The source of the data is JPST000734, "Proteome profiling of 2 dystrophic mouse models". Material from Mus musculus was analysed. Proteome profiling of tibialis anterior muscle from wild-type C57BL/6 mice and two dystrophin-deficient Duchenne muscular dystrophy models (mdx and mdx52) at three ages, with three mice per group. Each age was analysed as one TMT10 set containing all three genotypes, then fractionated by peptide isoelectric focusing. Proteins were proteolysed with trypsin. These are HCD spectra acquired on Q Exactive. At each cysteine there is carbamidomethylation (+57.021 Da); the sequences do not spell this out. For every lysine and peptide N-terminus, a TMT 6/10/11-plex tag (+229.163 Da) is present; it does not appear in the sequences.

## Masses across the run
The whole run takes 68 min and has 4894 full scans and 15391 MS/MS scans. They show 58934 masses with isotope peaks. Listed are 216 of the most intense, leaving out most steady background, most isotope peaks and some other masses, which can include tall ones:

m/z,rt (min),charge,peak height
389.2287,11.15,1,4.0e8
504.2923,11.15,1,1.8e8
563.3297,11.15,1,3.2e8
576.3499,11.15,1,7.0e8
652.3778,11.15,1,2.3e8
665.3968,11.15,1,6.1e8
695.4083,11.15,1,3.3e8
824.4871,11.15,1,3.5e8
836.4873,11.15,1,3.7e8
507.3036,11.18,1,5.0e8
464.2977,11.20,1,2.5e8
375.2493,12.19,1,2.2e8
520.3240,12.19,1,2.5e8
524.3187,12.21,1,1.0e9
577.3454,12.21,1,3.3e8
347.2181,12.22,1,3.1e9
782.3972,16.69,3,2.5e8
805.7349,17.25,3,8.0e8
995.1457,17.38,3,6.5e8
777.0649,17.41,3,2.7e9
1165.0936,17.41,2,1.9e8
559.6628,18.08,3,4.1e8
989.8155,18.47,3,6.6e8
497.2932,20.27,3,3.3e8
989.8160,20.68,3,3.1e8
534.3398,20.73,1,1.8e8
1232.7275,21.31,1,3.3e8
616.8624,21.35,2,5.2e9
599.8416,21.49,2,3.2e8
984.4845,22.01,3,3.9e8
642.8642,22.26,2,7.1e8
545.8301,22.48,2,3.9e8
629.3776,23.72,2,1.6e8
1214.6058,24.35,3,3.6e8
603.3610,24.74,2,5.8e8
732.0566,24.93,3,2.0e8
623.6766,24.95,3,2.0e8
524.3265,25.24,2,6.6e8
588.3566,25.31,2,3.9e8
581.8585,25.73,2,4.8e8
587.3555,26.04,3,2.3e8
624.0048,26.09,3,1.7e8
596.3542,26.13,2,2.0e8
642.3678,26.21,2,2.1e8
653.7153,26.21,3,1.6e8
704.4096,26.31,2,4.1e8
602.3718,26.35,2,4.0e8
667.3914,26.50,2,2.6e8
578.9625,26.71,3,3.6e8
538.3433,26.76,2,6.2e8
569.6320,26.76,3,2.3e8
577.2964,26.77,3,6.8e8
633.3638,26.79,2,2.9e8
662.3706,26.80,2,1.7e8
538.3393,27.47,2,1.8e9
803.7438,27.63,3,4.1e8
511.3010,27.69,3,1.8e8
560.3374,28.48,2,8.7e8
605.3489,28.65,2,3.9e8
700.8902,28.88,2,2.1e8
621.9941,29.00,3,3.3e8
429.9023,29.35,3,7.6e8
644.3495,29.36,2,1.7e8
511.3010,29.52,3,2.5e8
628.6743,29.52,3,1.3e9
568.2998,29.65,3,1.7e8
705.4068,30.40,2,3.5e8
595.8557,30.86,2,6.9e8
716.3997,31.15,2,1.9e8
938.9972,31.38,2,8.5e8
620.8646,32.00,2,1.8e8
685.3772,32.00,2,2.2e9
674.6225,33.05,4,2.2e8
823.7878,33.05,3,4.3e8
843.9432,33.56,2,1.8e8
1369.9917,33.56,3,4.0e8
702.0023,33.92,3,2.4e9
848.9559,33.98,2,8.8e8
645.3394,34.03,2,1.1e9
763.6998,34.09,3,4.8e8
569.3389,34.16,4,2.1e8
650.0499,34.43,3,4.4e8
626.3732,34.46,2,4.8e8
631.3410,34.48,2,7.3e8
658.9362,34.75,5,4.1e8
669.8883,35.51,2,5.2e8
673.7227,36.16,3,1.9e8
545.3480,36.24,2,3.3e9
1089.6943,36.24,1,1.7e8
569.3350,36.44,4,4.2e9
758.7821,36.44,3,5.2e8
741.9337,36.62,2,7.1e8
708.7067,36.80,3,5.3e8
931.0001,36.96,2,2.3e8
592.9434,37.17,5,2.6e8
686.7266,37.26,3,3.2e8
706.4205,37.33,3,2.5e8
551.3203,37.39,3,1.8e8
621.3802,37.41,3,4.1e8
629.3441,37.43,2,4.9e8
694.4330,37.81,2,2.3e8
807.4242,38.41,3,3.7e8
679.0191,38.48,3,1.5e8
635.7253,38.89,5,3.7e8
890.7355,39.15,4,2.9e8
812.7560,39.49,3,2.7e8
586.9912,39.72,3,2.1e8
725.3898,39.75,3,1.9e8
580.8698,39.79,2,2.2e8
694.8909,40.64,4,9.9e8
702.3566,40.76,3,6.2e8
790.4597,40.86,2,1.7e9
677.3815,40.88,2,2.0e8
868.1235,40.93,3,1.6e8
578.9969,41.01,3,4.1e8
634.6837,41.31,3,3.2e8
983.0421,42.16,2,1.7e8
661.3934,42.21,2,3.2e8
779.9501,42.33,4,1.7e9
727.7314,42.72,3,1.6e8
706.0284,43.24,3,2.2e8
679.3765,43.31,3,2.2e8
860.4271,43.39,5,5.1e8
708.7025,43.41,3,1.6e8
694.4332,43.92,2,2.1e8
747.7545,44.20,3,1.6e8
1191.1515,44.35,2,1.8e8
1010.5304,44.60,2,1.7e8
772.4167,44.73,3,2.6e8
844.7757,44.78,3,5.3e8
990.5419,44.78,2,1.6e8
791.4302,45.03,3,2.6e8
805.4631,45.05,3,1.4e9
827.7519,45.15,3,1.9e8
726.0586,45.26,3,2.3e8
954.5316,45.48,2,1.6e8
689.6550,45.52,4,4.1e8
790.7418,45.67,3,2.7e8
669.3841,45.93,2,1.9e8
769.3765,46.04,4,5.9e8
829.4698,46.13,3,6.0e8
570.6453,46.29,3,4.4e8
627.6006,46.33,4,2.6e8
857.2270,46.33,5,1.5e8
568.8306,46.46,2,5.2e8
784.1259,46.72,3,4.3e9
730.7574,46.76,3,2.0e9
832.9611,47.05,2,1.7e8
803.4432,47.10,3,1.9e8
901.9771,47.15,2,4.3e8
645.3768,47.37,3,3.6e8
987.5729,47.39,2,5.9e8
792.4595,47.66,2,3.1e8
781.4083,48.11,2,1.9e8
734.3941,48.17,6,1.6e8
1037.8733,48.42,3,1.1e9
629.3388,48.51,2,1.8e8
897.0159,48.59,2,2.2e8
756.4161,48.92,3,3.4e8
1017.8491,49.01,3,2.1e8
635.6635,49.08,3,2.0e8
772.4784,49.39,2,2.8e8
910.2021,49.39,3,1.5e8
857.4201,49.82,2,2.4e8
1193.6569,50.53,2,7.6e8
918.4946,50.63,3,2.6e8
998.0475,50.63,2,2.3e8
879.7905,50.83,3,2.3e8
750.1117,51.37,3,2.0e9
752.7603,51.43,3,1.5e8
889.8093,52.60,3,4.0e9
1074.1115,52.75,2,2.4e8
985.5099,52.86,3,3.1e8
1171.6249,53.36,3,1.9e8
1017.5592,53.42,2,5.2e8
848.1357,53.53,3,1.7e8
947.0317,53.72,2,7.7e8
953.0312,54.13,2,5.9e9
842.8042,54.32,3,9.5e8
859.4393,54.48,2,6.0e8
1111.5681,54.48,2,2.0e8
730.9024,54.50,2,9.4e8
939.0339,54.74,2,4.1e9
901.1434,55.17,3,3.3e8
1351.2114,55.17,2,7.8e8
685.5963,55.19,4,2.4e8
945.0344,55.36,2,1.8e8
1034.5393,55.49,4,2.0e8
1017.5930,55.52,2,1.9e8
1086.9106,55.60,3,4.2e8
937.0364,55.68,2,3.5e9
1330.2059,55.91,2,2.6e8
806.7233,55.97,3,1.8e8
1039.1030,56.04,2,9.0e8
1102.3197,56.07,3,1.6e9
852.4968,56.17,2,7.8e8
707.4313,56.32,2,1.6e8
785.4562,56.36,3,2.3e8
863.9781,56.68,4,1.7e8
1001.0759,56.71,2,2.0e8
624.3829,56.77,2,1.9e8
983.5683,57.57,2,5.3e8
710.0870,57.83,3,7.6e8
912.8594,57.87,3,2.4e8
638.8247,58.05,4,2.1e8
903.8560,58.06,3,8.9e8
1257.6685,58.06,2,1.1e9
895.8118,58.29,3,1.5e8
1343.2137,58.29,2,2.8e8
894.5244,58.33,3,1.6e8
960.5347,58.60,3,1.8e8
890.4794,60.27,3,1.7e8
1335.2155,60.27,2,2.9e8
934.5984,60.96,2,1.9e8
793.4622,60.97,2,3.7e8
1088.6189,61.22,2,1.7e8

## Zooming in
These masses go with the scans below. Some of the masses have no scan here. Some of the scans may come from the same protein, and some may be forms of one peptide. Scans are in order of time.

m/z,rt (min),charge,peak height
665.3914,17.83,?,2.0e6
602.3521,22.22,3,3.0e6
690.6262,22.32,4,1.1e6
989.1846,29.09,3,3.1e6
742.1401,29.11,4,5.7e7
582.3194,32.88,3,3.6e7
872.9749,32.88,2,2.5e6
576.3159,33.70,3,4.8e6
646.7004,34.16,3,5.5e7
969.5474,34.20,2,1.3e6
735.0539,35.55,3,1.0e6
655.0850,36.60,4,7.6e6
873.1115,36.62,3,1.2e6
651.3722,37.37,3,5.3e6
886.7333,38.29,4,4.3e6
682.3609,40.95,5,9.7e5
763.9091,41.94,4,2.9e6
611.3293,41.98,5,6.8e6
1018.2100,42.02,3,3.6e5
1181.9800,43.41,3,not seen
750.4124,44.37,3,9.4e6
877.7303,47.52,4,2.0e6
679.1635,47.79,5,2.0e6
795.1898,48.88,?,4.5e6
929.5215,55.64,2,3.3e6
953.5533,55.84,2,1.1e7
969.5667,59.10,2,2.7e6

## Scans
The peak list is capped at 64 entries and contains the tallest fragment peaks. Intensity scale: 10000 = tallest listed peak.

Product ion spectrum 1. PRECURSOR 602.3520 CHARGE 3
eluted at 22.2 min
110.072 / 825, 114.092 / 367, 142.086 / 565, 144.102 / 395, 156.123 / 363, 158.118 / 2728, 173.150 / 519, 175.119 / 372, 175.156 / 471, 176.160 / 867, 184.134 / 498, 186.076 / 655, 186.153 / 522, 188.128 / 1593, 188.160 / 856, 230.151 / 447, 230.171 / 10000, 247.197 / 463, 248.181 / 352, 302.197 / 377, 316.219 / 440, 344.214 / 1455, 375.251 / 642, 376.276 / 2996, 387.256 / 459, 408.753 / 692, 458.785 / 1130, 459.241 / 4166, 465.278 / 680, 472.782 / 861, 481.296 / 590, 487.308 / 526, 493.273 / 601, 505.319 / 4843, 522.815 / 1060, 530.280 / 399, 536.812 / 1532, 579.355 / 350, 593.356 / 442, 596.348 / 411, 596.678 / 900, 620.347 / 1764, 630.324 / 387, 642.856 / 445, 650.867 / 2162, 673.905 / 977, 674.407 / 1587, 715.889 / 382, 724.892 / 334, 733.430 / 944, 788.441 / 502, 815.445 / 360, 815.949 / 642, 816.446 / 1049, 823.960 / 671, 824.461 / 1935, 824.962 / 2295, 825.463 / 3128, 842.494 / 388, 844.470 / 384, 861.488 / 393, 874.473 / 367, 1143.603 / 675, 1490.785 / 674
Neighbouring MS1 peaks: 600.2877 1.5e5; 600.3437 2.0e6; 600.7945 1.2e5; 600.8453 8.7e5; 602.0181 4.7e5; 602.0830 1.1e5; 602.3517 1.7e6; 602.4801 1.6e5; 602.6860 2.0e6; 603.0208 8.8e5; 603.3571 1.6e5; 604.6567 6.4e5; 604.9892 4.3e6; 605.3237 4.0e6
Sequences that fit:
1. NDKQQLDEK, secure
Protein: Myosin-4 (Myh4, Q5SX39) (or a close relative)
Fragment annotation:
230.171: intact tag
316.219: a1
344.214: b1
376.276: y1
408.753: b3(2+)
459.241: b2
472.782: b4(2+)
487.308: y2-H2O
505.319: y2
536.812: b5(2+)
593.356: b6(2+)
596.348: prec-H2O(3+)
596.678: prec-NH3(3+)
620.347: y3
650.867: b7(2+)
673.905: y7(2+)
674.407: y7(2+)+i
733.430: y4
844.470: y5-NH3
861.488: y5

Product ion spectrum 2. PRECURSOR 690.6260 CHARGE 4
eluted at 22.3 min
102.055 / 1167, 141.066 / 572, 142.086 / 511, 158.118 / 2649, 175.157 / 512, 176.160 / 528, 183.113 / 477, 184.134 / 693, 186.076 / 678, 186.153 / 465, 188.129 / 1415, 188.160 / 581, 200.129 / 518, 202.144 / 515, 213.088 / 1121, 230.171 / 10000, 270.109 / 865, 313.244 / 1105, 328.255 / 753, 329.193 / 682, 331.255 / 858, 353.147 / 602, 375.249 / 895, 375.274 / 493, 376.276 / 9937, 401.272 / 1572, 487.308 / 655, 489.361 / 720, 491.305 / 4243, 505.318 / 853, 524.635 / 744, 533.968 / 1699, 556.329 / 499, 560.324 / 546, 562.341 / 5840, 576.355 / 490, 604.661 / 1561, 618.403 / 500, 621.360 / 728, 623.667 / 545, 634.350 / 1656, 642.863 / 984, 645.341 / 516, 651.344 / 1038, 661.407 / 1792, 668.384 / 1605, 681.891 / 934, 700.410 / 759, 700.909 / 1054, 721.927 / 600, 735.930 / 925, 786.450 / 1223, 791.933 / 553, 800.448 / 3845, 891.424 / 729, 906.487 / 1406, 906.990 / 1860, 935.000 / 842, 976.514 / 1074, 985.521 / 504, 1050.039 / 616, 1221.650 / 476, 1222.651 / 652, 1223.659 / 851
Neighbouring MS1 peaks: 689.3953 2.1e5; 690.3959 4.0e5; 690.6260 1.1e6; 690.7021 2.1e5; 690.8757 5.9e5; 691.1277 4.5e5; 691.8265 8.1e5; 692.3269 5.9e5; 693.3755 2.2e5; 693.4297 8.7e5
Sequences that fit:
1. QKQREE[Methyl]QAEPDGTEVADK, uncertain
2. QKQRE[Methyl]EQAEPDGTEVADK, uncertain
The doubt is over which residue is modified.
Protein: Myosin-4 (Myh4, Q5SX39) (or a close relative)
Fragment annotation for the first candidate:
102.055: imm E
213.088: PD internal
230.171: intact tag
270.109: PDG internal
376.276: y1
491.305: y2
533.968: b9(3+)
562.341: y3
604.661: b11(3+)
623.667: b12(3+)
661.407: y4
700.410: b7(2+)
700.909: b7(2+)+i
735.930: b8(2+)
791.933: b9-NH3(2+)
800.448: b9(2+)
906.487: b11(2+)
906.990: b11(2+)+i
935.000: b12(2+)
976.514: b13-H2O(2+)
985.521: b13(2+)
1050.039: b14(2+)

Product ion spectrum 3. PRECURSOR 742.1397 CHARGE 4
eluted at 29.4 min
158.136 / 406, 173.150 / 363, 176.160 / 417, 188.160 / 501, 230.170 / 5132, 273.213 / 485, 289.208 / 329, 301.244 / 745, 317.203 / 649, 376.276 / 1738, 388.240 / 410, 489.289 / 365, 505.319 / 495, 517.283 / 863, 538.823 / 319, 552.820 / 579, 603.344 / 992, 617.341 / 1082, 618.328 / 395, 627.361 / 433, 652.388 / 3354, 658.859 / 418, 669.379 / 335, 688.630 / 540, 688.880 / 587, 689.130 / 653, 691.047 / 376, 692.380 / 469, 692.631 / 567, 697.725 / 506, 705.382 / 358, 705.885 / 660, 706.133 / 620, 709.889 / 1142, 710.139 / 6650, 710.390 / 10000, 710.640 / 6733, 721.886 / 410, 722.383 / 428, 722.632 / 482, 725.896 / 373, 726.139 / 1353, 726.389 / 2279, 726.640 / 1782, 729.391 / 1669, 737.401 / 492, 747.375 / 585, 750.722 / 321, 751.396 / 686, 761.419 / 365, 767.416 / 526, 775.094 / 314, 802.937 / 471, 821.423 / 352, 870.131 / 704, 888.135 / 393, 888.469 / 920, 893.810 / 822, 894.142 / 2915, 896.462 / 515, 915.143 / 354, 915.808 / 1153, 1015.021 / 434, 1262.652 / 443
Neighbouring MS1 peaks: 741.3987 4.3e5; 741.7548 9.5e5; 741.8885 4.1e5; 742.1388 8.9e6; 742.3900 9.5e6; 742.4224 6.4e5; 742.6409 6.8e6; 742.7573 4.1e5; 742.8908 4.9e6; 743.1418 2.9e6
Sequences that fit:
1. SAETEKEM[Oxidation]ANM[Oxidation]KEDFEK, secure
Protein: Myosin-4 (Myh4, Q5SX39)
Fragment annotation:
230.170: intact tag
289.208: a1
317.203: b1
376.276: y1
388.240: b2
489.289: a3
505.319: y2
517.283: b3
552.820: b6(2+)
617.341: b7(2+)
618.328: b4
627.361: y6(2+)
652.388: y3
705.382: KEM[Oxidation]A internal
726.139: prec-CH4SO(4+)
726.389: prec-CH4SO(4+)+i
726.640: prec-CH4SO(4+)+2i
747.375: b5
767.416: y4
896.462: y5

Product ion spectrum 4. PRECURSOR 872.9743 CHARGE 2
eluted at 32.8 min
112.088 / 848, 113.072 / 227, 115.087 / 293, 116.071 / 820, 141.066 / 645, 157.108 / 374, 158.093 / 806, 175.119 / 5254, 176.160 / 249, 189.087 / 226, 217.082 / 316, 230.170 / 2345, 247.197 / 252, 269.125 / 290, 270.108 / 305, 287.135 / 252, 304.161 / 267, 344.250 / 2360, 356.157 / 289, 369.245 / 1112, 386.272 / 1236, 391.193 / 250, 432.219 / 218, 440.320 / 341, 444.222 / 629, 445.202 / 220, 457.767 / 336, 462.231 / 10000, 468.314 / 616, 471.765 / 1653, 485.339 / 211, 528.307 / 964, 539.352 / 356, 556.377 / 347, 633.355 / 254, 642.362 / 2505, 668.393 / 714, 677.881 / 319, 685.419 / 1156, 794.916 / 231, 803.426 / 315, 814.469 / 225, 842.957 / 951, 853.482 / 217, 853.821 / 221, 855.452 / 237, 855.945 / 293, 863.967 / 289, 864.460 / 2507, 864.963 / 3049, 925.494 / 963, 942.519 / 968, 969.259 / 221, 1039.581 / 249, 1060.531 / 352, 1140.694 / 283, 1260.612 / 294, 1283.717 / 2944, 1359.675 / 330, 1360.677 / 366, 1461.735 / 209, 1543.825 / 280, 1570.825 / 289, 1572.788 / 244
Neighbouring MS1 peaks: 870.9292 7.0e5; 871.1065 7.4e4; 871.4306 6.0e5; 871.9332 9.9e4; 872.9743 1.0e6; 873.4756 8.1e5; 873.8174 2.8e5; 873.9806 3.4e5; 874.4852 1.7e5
Sequences that fit:
1. RVAEQELLDASER, secure
Protein: Myosin-4 (Myh4, Q5SX39)
Fragment annotation:
112.088: imm R-NH3
157.108: y1-H2O
158.093: y1-NH3
175.119: y1
189.087: SE-CO internal
217.082: SE internal
230.170: intact tag
287.135: y2-NH3
304.161: y2
386.272: b1
391.193: y3
444.222: y4-H2O
445.202: y4-NH3
462.231: y4
468.314: b2-NH3
471.765: b6(2+)
485.339: b2
528.307: b7(2+)
539.352: b3-NH3
556.377: b3
633.355: b9-H2O(2+)
642.362: b9(2+)
668.393: b4-NH3
677.881: b10(2+)
685.419: b4
803.426: y7
863.967: prec-H2O(2+)
864.460: prec-NH3(2+)
864.963: prec-NH3(2+)+i
925.494: b6-NH3
942.519: b6
1060.531: y9
1260.612: y11
1283.717: b9
1359.675: y12
1360.677: y12+i
1570.825: b12

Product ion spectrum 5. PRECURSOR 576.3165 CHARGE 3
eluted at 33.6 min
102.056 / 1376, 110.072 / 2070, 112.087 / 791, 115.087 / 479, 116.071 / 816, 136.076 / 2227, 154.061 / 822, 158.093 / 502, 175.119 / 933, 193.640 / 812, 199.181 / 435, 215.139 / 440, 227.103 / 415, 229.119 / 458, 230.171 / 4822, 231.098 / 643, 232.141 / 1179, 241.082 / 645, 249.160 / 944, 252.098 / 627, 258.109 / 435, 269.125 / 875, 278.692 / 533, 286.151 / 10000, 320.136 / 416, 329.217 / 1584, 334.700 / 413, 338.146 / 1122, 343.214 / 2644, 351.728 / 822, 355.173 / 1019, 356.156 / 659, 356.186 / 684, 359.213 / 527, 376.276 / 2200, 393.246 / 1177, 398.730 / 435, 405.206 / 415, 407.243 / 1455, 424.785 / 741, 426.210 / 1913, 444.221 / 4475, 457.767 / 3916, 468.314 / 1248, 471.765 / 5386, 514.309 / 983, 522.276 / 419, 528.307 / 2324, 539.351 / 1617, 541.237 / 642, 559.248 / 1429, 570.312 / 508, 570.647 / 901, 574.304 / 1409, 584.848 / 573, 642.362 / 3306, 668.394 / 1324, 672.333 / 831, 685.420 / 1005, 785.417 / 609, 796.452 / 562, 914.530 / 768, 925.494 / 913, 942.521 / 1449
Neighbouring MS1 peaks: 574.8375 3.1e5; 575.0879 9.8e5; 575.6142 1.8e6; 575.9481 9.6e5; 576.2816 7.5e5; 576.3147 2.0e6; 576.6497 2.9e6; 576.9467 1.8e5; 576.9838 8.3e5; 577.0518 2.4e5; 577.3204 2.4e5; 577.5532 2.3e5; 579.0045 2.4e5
Compared with scan 4, this peptide measures about 18.01 Da lighter. Shared peaks include scan 4's b4, b6, b6(2+), b7(2+), b9(2+) and y1. Moved by the same mass: that scan's y2 to 286.151, y4 to 444.221, y7 to 785.417.
Sequences that fit:
1. RVAEQELLDASE[Dehydrated]R, favoured
2. RVAEQELLDAS[Dehydrated]ER, outside chance
The doubt is over which residue is modified.
Protein: Myosin-4 (Myh4, Q5SX39)
Fragment annotation for the first candidate:
102.056: imm E
112.087: imm R-NH3
158.093: y1-NH3
175.119: y1
193.640: b1(2+)
229.119: LD internal
230.171: intact tag
258.109: EQ internal
269.125: y2-NH3
278.692: b3(2+)
286.151: y2
334.700: b4-NH3(2+)
343.214: b4(2+)
355.173: y3-H2O
356.156: y3-NH3
398.730: b5-NH3(2+)
407.243: b5(2+)
426.210: y4-H2O
444.221: y4
468.314: b2-NH3
471.765: b6(2+)
528.307: b7(2+)
539.351: b3-NH3
541.237: y5-H2O
559.248: y5
570.312: prec-H2O(3+)
570.647: prec-H2O(3+)+i
584.848: b8(2+)
642.362: b9(2+)
668.394: b4-NH3
672.333: y6
685.420: b4
785.417: y7
796.452: b5-NH3
914.530: a6
925.494: b6-NH3
942.521: b6

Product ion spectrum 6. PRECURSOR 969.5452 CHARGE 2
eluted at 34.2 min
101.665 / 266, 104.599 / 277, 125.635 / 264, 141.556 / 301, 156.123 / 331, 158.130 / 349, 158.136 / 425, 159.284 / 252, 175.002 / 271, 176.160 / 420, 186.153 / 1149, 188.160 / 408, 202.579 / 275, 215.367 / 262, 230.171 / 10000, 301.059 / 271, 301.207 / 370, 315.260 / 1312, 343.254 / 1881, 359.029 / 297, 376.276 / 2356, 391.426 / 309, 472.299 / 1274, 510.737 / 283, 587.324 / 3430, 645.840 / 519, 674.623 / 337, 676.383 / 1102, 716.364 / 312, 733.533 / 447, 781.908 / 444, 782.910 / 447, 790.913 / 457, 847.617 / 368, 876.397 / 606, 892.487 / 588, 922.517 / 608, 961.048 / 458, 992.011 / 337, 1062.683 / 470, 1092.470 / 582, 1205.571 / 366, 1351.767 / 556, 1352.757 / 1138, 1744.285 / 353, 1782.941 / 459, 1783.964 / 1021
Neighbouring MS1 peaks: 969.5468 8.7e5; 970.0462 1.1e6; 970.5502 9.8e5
Sequences that fit:
1. LEDECSELKK, secure
Protein: Myosin-4 (Myh4, Q5SX39) (or a close relative)
Fragment annotation:
230.171: intact tag
315.260: a1
343.254: b1
376.276: y1
472.299: b2
587.324: b3
676.383: y7(2+)
716.364: b4
733.533: y2
781.908: b9(2+)
876.397: b5
1062.683: y5
1092.470: b7
1351.767: y7

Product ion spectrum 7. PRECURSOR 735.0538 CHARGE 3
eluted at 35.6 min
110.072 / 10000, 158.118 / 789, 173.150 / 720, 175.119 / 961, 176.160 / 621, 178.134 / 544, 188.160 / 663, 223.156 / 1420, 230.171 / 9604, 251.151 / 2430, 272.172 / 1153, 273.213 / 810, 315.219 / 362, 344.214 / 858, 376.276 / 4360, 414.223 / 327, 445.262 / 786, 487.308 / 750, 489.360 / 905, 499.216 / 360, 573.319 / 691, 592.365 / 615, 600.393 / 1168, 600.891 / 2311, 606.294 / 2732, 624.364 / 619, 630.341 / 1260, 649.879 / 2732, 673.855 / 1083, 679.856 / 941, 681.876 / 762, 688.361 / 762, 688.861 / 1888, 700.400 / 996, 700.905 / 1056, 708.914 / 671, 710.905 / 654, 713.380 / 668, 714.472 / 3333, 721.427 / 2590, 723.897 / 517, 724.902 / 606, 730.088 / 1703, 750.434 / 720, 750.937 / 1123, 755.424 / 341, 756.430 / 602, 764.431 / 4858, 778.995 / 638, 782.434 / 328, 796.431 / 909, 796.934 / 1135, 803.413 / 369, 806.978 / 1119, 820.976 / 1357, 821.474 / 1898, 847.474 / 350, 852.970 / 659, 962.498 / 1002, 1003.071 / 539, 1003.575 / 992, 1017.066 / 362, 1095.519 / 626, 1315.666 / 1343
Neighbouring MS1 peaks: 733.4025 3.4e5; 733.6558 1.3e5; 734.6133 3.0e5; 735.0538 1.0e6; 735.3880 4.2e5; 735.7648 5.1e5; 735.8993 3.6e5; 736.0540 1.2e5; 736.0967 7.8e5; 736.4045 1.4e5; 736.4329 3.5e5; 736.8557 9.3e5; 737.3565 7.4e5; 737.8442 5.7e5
Sequences that fit:
1. NTQGM[Oxidation]LKDTQLHLDD, favoured
Protein: Myosin-4 (Myh4, Q5SX39), if the peptide is right
Fragment annotation:
110.072: imm H
230.171: intact tag
344.214: b1
445.262: b2
499.216: y4
573.319: b3
624.364: b7(2+)
630.341: b4
681.876: b8(2+)
713.380: b5-CH4SO
796.431: b10(2+)
796.934: b10(2+)+i
852.970: b11(2+)

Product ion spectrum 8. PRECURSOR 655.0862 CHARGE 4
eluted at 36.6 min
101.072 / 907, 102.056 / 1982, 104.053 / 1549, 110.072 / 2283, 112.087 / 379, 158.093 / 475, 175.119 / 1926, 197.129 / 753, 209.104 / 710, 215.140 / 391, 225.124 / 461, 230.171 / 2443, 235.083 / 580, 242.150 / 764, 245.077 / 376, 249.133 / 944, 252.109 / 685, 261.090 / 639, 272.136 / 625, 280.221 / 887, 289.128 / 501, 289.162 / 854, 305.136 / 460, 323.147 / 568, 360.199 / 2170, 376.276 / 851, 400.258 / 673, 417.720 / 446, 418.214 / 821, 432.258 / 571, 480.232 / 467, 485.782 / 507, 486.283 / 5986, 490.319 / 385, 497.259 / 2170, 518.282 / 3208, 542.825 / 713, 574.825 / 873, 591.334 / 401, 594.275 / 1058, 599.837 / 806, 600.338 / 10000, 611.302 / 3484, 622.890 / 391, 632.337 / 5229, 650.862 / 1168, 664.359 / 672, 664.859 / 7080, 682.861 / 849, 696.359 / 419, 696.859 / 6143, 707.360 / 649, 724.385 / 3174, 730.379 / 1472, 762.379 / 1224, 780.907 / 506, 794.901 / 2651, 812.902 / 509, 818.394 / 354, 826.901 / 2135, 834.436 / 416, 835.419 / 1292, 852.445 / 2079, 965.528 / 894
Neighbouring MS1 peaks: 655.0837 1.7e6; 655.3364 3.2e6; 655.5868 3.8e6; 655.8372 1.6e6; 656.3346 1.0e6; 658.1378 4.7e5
Sequences that fit:
1. KM[Oxidation]EGDLN[Deamidated]EMEIQLNHANR, secure
Protein: Myosin-4 (Myh4, Q5SX39) (or a close relative)
Fragment annotation:
101.072: imm Q
102.056: imm E
104.053: imm M
110.072: imm H
112.087: imm R-NH3
158.093: y1-NH3
175.119: y1
209.104: HA internal
230.171: intact tag
242.150: IQ internal
245.077: N[Deamidated]E internal
249.133: y4(2+)
252.109: NH internal
261.090: EM internal
272.136: y2-NH3
289.162: y2
323.147: NHA internal
360.199: y3
418.214: y7-NH3(2+)
432.258: b3(2+)
480.232: y4-NH3
497.259: y4
518.282: b5(2+)
574.825: b6(2+)
594.275: y5-NH3
611.302: y5
632.337: b7(2+)
696.859: b8(2+)
707.360: y6-NH3
724.385: y6
762.379: b9(2+)
818.394: b10-NH3(2+)
826.901: b10(2+)
835.419: y7-NH3
852.445: y7
965.528: y8

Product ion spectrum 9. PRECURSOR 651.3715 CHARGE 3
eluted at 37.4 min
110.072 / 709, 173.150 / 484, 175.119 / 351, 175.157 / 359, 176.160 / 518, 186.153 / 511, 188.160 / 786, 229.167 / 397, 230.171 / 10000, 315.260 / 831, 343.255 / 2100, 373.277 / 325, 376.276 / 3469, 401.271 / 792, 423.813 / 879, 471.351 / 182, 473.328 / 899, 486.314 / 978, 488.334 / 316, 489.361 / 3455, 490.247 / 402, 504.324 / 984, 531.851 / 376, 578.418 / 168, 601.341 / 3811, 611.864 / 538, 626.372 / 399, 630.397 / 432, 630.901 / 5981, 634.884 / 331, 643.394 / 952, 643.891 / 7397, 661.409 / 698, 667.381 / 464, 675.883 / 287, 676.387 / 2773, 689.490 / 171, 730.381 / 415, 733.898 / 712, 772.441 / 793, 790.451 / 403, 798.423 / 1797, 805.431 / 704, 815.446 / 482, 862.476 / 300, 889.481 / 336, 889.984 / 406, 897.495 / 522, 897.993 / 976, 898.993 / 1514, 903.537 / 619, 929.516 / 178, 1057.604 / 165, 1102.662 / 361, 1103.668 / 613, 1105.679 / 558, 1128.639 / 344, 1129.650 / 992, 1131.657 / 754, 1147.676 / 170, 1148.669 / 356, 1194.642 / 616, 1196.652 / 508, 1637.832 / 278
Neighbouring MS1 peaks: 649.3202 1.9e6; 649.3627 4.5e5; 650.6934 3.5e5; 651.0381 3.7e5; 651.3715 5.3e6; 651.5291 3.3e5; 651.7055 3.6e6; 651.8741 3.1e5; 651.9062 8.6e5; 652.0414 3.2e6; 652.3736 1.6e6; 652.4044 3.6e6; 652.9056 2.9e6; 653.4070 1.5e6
Relative to scan 6, the neutral mass is about 14.02 Da heavier. Shared peaks include that scan's b1, y1 and y7(2+). Shifted by that mass: that scan's b2 to 486.314, b3 to 601.341, b4 to 730.381.
Sequences that fit:
1. LE[Methyl]DECSELKK, favoured
2. LE[Methyl]DECSEKLK, outside chance
The order of two neighbouring residues is in doubt.
Protein: Myosin-4 (Myh4, Q5SX39) (or a close relative), if the peptide is right
Fragment annotation for the first candidate:
230.171: intact tag
315.260: a1
343.255: b1
376.276: y1
423.813: y3(2+)
486.314: b2
488.334: y4(2+)
531.851: y5(2+)
601.341: b3
611.864: y6(2+)
667.381: y7-H2O(2+)
676.387: y7(2+)
730.381: b4
733.898: y8(2+)
805.431: y9(2+)

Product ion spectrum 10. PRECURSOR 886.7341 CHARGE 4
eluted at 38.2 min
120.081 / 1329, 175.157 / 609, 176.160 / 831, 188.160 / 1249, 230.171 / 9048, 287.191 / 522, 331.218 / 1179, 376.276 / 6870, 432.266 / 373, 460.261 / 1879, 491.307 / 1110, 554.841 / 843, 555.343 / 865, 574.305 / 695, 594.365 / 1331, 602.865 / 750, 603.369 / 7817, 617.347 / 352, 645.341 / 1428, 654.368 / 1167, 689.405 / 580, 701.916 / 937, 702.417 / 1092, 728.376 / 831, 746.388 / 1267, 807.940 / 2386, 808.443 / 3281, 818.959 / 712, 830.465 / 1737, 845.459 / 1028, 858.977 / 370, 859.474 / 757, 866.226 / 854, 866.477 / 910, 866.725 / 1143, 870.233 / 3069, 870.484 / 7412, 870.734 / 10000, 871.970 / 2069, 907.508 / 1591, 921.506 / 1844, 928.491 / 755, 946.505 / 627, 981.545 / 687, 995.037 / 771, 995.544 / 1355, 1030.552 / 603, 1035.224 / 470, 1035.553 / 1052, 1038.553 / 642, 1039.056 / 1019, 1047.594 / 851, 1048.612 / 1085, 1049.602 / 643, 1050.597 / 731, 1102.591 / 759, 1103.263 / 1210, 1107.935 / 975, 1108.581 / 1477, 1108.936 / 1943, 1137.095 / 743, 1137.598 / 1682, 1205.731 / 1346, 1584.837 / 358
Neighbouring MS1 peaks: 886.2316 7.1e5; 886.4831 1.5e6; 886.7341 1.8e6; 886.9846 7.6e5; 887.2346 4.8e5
Sequences that fit:
1. TEGGATVTVKDDQVFSMNPPKYDK, secure
Protein: Myosin-4 (Myh4, Q5SX39)
Fragment annotation:
120.081: imm F
230.171: intact tag
331.218: b1
376.276: y1
432.266: a2
460.261: b2
491.307: y2
554.841: y5(2+)
555.343: y5(2+)+i
574.305: b4
594.365: y6-H2O(2+)
603.369: y6(2+)
617.347: a5
645.341: b5
654.368: y3
701.916: b10(2+)
702.417: b10(2+)+i
728.376: b6-H2O
746.388: b6
807.940: b12-H2O(2+)
808.443: b12-H2O(2+)+i
830.465: PPKYD internal
845.459: b7
871.970: b13-H2O(2+)
921.506: b14-H2O(2+)
928.491: b8-H2O
946.505: b8
995.037: b15-H2O(2+)
995.544: b15-H2O(2+)+i
1038.553: b16-H2O(2+)
1039.056: b16-NH3(2+)
1205.731: y6
1584.837: b23(2+)

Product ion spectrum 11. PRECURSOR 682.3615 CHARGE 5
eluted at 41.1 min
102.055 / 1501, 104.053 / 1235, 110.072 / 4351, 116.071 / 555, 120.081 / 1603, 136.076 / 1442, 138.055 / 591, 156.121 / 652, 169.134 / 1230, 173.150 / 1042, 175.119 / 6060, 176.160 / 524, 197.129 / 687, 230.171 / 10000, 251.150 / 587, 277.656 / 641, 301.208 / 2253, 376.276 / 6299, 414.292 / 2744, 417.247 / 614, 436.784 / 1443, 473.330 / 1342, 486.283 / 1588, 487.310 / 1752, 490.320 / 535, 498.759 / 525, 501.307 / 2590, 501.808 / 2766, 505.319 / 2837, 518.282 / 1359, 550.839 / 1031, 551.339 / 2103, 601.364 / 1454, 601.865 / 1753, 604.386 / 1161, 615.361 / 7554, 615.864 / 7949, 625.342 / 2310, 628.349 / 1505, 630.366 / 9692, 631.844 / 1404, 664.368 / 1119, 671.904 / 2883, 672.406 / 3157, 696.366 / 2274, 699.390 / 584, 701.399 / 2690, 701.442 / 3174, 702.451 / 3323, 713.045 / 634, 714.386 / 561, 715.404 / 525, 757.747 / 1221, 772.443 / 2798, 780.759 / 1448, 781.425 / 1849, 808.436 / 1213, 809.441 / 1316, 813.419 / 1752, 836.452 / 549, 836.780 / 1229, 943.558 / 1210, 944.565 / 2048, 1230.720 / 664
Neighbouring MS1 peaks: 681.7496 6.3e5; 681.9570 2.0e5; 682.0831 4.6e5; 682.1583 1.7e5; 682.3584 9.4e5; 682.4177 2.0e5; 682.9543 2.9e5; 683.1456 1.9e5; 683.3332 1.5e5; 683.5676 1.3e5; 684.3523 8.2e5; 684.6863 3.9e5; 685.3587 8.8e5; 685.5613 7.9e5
Sequences that fit:
1. AITDAAM[Oxidation]M[Oxidation]AEELKKEQDTSAHLER, secure
Protein: Myosin-4 (Myh4, Q5SX39) (or a close relative)
Fragment annotation:
102.055: imm E
104.053: imm M
110.072: imm H
175.119: y1
230.171: intact tag
277.656: y4(2+)
301.208: b1
414.292: b2
417.247: y3
625.342: y5
630.366: b4
701.399: b5
757.747: y15(3+)
772.443: b6
781.425: y16(3+)
813.419: y7

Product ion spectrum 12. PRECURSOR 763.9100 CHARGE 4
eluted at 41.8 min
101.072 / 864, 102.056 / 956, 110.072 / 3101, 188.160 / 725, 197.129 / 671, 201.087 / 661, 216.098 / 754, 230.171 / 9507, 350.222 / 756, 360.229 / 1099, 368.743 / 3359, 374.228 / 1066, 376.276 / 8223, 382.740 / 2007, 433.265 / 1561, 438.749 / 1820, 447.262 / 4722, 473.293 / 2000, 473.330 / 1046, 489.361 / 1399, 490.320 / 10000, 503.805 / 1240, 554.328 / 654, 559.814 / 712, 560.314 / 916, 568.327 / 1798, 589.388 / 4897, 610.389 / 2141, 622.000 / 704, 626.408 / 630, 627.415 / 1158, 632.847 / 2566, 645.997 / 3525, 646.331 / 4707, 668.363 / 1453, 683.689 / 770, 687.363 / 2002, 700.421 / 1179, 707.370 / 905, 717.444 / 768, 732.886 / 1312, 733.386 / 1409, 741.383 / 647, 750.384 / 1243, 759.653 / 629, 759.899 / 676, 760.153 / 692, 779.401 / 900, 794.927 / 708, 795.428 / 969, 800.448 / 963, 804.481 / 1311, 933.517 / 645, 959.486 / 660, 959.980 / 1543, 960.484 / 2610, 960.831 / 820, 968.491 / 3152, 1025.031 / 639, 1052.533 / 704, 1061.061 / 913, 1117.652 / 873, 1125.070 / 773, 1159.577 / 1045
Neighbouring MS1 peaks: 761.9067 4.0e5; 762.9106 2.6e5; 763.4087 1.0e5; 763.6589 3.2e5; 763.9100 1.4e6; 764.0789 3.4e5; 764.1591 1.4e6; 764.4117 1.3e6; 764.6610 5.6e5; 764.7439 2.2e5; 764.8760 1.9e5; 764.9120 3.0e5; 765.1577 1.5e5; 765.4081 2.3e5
Sequences that fit:
1. R[Methyl]VQHELEEAEERADIAESQVNK, probable
Protein: a variant or close relative of Myosin-4 (Myh4, Q5SX39)
Fragment annotation:
101.072: imm Q
102.056: imm E
110.072: imm H
201.087: EA internal
216.098: SQ internal
230.171: intact tag
374.228: b4-NH3(2+)
376.276: y1
382.740: b4(2+)
438.749: b5-NH3(2+)
447.262: b5(2+)
473.293: y2-NH3
490.320: y2
503.805: b6(2+)
559.814: b7-NH3(2+)
560.314: b7-NH3(2+)+i
568.327: b7(2+)
589.388: y3
610.389: b3-NH3
627.415: b3
632.847: b8(2+)
645.997: b14(3+)
646.331: b14(3+)+i
668.363: b9(2+)
683.689: b15(3+)
700.421: y4-NH3
707.370: b16(3+)
717.444: y4
732.886: b10(2+)
733.386: b10(2+)+i
750.384: b17(3+)
759.653: prec-NH3(4+)
759.899: prec-NH3(4+)+i
760.153: prec-NH3(4+)+2i
779.401: b18(3+)
794.927: y12(2+)
795.428: y12(2+)+i
804.481: y5
933.517: y6
959.486: y15(2+)
959.980: b14-NH3(2+)
960.484: b14-NH3(2+)+i
968.491: b14(2+)
1025.031: b15(2+)
1117.652: y8
1125.070: b17(2+)
1159.577: b18-H2O(2+)

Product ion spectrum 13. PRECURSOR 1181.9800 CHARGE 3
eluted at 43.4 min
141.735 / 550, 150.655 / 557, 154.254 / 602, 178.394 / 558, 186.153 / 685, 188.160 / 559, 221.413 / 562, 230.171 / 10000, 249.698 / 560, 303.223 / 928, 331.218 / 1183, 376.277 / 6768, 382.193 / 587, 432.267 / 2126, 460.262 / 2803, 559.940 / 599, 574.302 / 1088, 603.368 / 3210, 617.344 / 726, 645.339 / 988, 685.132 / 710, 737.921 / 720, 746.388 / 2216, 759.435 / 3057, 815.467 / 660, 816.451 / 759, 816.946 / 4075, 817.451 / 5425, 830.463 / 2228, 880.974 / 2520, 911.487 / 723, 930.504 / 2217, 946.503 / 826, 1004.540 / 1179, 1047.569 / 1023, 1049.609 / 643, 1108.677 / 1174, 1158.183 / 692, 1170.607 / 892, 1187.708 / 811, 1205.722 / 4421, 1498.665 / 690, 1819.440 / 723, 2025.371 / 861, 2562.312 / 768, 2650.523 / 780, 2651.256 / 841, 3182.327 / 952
The same neutral mass as scan 10, at another charge, but 5 min later. Recurring here: that scan's b2, b4, b5, b6, b8, y1, y6 and y6(2+).
Sequences that fit:
1. TEGGATVTVKDDQVFSMNPPKYDK, secure
Protein: Myosin-4 (Myh4, Q5SX39)
Fragment annotation:
230.171: intact tag
303.223: a1
331.218: b1
376.277: y1
432.267: a2
460.262: b2
574.302: b4
603.368: y6(2+)
617.344: a5
645.339: b5
746.388: b6
759.435: b11(2+)
816.946: b12(2+)
817.451: b12(2+)+i
830.463: PPKYD internal
880.974: b13(2+)
930.504: b14(2+)
946.503: b8
1047.569: b16(2+)
1108.677: y5
1187.708: y6-H2O
1205.722: y6

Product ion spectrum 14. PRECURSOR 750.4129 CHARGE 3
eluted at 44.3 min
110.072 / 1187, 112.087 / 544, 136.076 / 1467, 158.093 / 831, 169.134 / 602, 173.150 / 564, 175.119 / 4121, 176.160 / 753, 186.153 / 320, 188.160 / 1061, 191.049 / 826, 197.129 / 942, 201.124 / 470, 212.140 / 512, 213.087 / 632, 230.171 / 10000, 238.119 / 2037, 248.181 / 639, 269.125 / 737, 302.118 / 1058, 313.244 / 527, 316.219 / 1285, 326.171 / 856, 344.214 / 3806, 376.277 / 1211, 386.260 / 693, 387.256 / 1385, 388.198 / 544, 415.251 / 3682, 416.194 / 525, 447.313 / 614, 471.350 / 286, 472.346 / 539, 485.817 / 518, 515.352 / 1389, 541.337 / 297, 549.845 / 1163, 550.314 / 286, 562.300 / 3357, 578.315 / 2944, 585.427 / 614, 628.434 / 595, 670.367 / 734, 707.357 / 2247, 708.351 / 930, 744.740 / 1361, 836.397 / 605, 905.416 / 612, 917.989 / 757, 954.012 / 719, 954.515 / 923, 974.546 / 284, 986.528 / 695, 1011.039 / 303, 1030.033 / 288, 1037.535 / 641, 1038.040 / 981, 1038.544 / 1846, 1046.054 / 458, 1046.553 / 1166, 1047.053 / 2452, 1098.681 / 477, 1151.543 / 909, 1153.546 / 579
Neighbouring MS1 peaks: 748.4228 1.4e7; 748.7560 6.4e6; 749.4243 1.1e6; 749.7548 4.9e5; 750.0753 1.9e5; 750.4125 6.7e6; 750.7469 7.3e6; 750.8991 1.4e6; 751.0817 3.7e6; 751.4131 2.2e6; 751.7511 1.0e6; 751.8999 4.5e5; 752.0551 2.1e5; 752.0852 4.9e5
Sequences that fit:
1. NAYEESLDQLET[Dehydrated]LKR, uncertain
2. NAYEESLDQLE[Dehydrated]TLKR, uncertain
The doubt is over which residue is modified.
Protein: Myosin-4 (Myh4, Q5SX39) (or a close relative)
Fragment annotation for the first candidate:
112.087: imm R-NH3
136.076: imm Y
158.093: y1-NH3
169.134: T[Dehydrated]L-CO internal
175.119: y1
197.129: T[Dehydrated]L internal
201.124: SL internal
213.087: ET[Dehydrated] internal
230.171: intact tag
316.219: a1
326.171: LET[Dehydrated] internal
344.214: b1
387.256: a2
415.251: b2
471.350: LK internal
485.817: y6(2+)
515.352: y2-NH3
541.337: y7-NH3(2+)
549.845: y7(2+)
550.314: a3
578.315: b3
628.434: y3-NH3
707.357: b4
744.740: prec-NH3(3+)
836.397: b5
905.416: b6-H2O
917.989: y13(2+)
1098.681: y7
1151.543: b8

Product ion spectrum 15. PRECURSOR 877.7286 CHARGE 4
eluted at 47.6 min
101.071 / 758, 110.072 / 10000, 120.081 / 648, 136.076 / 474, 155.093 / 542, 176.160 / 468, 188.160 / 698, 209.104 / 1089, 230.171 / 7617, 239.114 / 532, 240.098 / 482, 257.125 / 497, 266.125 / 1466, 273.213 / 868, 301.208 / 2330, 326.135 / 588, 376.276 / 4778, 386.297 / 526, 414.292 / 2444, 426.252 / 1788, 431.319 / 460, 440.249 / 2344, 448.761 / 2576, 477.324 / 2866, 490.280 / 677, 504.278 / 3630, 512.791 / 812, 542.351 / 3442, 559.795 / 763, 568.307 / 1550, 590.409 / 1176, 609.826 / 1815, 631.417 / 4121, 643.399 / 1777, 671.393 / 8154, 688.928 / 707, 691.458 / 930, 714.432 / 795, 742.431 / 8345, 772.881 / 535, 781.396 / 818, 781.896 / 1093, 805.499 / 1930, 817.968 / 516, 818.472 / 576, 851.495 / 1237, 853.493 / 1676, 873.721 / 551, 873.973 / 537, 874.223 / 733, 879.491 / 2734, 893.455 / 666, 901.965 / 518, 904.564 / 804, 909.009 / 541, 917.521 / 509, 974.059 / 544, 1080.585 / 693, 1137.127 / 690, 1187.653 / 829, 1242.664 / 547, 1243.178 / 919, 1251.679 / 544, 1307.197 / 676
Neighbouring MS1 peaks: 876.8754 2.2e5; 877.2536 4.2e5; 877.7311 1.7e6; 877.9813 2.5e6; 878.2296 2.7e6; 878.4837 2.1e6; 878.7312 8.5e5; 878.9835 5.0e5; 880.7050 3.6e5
Sequences that fit:
1. ALQEAHQQT[Dehydrated]LDDLQAEEDKVNTLTK, uncertain
2. ALQEAHQQTLD[Dehydrated]DLQAEEDKVNTLTK, outside chance
3. ALQEAHQQTLDD[Dehydrated]LQAEEDKVNTLTK, outside chance
The doubt is over which residue is modified.
Protein: Myosin-4 (Myh4, Q5SX39) (or a close relative)
Fragment annotation for the first candidate:
101.071: imm Q
110.072: imm H
209.104: AH internal
230.171: intact tag
257.125: QQ internal
266.125: HQ internal
273.213: a1
301.208: b1
376.276: y1
386.297: a2
414.292: b2
440.249: b6(2+)
477.324: y2
504.278: b7(2+)
542.351: b3
559.795: b8-NH3(2+)
568.307: b8(2+)
590.409: y3
609.826: b9(2+)
631.417: y7(2+)
643.399: a4
671.393: b4
688.928: y8(2+)
691.458: y4
714.432: a5
742.431: b5
772.881: b12-NH3(2+)
781.396: b12(2+)
781.896: b12(2+)+i
805.499: y5
817.968: y10(2+)
818.472: y10(2+)+i
851.495: a6
853.493: y11(2+)
879.491: b6
893.455: b14-NH3(2+)
901.965: b14(2+)
904.564: y6
909.009: y12-NH3(2+)
917.521: y12(2+)
974.059: y13(2+)
1080.585: y15-NH3(2+)
1137.127: y16-NH3(2+)
1242.664: y18-NH3(2+)

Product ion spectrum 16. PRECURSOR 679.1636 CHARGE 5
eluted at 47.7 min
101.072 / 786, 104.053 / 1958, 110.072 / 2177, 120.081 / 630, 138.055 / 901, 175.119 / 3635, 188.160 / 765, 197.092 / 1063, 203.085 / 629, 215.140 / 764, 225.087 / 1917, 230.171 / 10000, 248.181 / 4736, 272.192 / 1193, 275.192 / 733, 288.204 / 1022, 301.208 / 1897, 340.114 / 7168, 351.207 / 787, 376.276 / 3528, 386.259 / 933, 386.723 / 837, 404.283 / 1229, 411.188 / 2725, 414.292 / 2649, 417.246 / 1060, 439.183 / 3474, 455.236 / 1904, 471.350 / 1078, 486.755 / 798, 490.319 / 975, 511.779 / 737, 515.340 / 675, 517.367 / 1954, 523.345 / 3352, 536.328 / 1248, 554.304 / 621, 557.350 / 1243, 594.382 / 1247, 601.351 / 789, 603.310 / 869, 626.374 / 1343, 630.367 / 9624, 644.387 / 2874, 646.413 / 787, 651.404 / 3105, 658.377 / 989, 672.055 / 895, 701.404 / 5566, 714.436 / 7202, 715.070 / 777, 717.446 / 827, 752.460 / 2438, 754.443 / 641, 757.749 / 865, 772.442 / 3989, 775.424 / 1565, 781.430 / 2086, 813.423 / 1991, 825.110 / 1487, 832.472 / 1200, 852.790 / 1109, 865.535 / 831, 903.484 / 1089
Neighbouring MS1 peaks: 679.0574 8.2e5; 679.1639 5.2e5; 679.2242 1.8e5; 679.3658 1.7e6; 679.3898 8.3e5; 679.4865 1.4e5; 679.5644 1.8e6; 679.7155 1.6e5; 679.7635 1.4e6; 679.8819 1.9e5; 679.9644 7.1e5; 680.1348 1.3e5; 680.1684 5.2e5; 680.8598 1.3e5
Compared with scan 11, the neutral mass is about 15.99 Da lighter. Recurring here: that scan's b4, b5, b6, y1, y3, y7, y15(3+) and y16(3+).
Sequences that fit:
1. AITDAAMM[Oxidation]AEELKKEQDTSAHLER, probable
2. AITDAAM[Oxidation]MAEELKKEQDTSAHLER, outside chance
The doubt is over which residue is modified.
Protein: Myosin-4 (Myh4, Q5SX39) (or a close relative)
Fragment annotation for the first candidate:
101.072: imm Q
104.053: imm M
110.072: imm H
175.119: y1
230.171: intact tag
301.208: b1
414.292: b2
417.246: y3
515.340: b3
554.304: y4
630.367: b4
701.404: b5
757.749: y15(3+)
772.442: b6
781.430: y16(3+)
813.423: y7
903.484: b7

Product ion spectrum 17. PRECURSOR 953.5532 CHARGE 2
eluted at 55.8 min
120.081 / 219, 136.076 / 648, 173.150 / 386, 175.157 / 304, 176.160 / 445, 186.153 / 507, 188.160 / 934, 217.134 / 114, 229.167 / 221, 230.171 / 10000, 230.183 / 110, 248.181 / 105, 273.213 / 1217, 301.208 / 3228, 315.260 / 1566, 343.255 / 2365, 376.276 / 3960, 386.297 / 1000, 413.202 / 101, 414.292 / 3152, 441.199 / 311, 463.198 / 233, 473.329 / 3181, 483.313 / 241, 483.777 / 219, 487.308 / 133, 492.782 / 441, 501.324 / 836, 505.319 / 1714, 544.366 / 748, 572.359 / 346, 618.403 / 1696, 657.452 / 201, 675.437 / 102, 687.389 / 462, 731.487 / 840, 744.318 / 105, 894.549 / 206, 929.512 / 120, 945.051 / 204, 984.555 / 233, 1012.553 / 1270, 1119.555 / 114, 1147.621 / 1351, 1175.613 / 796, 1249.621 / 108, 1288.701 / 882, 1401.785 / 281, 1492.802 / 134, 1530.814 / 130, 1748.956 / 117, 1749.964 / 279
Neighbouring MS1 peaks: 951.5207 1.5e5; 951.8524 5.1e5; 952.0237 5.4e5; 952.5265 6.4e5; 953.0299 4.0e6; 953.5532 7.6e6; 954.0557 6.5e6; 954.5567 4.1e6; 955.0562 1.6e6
Sequences that fit:
1. LASADIET[Dehydrated]YLLEK, probable
Protein: Myosin-4 (Myh4, Q5SX39) (or a close relative)
Fragment annotation:
136.076: imm Y
230.171: intact tag
315.260: a1
343.255: b1
376.276: y1
386.297: a2
414.292: b2
441.199: DIET[Dehydrated] internal
473.329: a3
483.313: b3-H2O
487.308: y2-H2O
501.324: b3
505.319: y2
544.366: a4
572.359: b4
618.403: y3
687.389: b5
731.487: y4
894.549: y5
929.512: b7
984.555: a8
1012.553: b8
1147.621: a9
1175.613: b9
1288.701: b10
1401.785: b11
1492.802: y11
1530.814: b12

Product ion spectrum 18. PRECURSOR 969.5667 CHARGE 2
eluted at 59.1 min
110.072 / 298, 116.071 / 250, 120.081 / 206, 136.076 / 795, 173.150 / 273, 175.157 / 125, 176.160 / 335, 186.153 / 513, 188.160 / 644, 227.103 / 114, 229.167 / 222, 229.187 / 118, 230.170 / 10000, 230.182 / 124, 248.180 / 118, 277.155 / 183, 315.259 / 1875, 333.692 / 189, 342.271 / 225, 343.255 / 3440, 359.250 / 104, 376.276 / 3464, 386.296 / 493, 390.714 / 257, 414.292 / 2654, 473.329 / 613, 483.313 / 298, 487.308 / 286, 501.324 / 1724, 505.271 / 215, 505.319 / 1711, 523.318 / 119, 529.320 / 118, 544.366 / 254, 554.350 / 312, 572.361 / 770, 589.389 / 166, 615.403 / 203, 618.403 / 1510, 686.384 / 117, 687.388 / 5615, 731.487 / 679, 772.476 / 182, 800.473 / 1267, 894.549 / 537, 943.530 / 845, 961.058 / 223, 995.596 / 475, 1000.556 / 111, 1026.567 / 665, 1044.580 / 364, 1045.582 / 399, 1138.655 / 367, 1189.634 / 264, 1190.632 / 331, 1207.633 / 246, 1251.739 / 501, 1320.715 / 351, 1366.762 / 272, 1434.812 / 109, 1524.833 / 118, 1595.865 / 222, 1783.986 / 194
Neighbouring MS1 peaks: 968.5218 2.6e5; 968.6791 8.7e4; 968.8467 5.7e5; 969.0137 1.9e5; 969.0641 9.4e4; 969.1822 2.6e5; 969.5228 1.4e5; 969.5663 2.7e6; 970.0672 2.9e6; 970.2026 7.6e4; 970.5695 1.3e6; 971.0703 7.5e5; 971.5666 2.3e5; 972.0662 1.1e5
Compared with scan 17, this peptide measures about 32.03 Da heavier. The peaks in common include that scan's b3, b4, b5, y1, y2, y3, y4 and y5. Shifted by that mass: scan 17's b8 to 1044.580, b9 to 1207.633, b10 to 1320.715, y11 to 1524.833.
Sequences that fit:
1. LASADIE[Methyl]TYLLEK, probable
Protein: Myosin-4 (Myh4, Q5SX39) (or a close relative)
Fragment annotation:
136.076: imm Y
230.170: intact tag
277.155: YL internal
315.259: a1
343.255: b1
359.250: y1-NH3
376.276: y1
386.296: a2
414.292: b2
473.329: a3
483.313: b3-H2O
487.308: y2-H2O
501.324: b3
505.319: y2
544.366: a4
554.350: b4-H2O
572.361: b4
618.403: y3
687.388: b5
731.487: y4
772.476: a6
800.473: b6
894.549: y5
943.530: b7
961.058: prec-NH3(2+)
995.596: y6
1026.567: b8-H2O
1044.580: b8
1045.582: b8+i
1138.655: y7
1189.634: b9-H2O
1190.632: b9-H2O+i
1207.633: b9
1251.739: y8
1320.715: b10
1366.762: y9
1524.833: y11
1595.865: y12

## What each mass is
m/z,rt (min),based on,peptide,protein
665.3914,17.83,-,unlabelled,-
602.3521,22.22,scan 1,NDKQQLDEK,Myh4 (or a close relative)
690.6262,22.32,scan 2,QKQREE[Methyl]QAEPDGTEVADK (site uncertain),Myh4 (or a close relative)
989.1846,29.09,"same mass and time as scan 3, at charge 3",SAETEKEM[Oxidation]ANM[Oxidation]KEDFEK,Myh4
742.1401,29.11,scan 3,SAETEKEM[Oxidation]ANM[Oxidation]KEDFEK,Myh4
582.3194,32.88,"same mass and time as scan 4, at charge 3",RVAEQELLDASER,Myh4
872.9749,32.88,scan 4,RVAEQELLDASER,Myh4
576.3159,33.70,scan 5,RVAEQELLDASE[Dehydrated]R (site uncertain),Myh4
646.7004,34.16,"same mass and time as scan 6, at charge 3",LEDECSELKK,Myh4 (or a close relative)
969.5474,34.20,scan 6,LEDECSELKK,Myh4 (or a close relative)
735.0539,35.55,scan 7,NTQGM[Oxidation]LKDTQLHLDD (uncertain),"Myh4, if the peptide is right"
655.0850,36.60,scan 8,KM[Oxidation]EGDLN[Deamidated]EMEIQLNHANR,Myh4 (or a close relative)
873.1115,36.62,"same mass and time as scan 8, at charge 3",KM[Oxidation]EGDLN[Deamidated]EMEIQLNHANR,Myh4 (or a close relative)
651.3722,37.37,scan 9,LE[Methyl]DECSELKK (uncertain),"Myh4 (or a close relative), if the peptide is right"
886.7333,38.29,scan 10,TEGGATVTVKDDQVFSMNPPKYDK,Myh4
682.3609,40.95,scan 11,AITDAAM[Oxidation]M[Oxidation]AEELKKEQDTSAHLER,Myh4 (or a close relative)
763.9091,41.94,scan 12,R[Methyl]VQHELEEAEERADIAESQVNK,a variant or close relative of Myh4
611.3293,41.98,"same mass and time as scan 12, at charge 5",R[Methyl]VQHELEEAEERADIAESQVNK,a variant or close relative of Myh4
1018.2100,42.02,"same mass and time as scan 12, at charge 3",R[Methyl]VQHELEEAEERADIAESQVNK,a variant or close relative of Myh4
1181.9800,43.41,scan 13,TEGGATVTVKDDQVFSMNPPKYDK,Myh4
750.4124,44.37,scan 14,NAYEESLDQLET[Dehydrated]LKR (site uncertain),Myh4 (or a close relative)
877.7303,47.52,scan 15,ALQEAHQQT[Dehydrated]LDDLQAEEDKVNTLTK (site uncertain),Myh4 (or a close relative)
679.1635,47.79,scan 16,AITDAAMM[Oxidation]AEELKKEQDTSAHLER (site uncertain),Myh4 (or a close relative)
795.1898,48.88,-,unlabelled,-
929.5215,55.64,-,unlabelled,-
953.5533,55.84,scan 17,LASADIET[Dehydrated]YLLEK,Myh4 (or a close relative)
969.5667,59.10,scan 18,LASADIE[Methyl]TYLLEK,Myh4 (or a close relative)

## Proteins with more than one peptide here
- Scans 1, 2, 3, 4, 5, 6, 8, 10, 11, 12, 13, 14, 15, 16, 17 and 18: 12 peptides of Myosin-4 (Myh4, Q5SX39) or of its close relatives. Scans 7 and 9 may belong here too.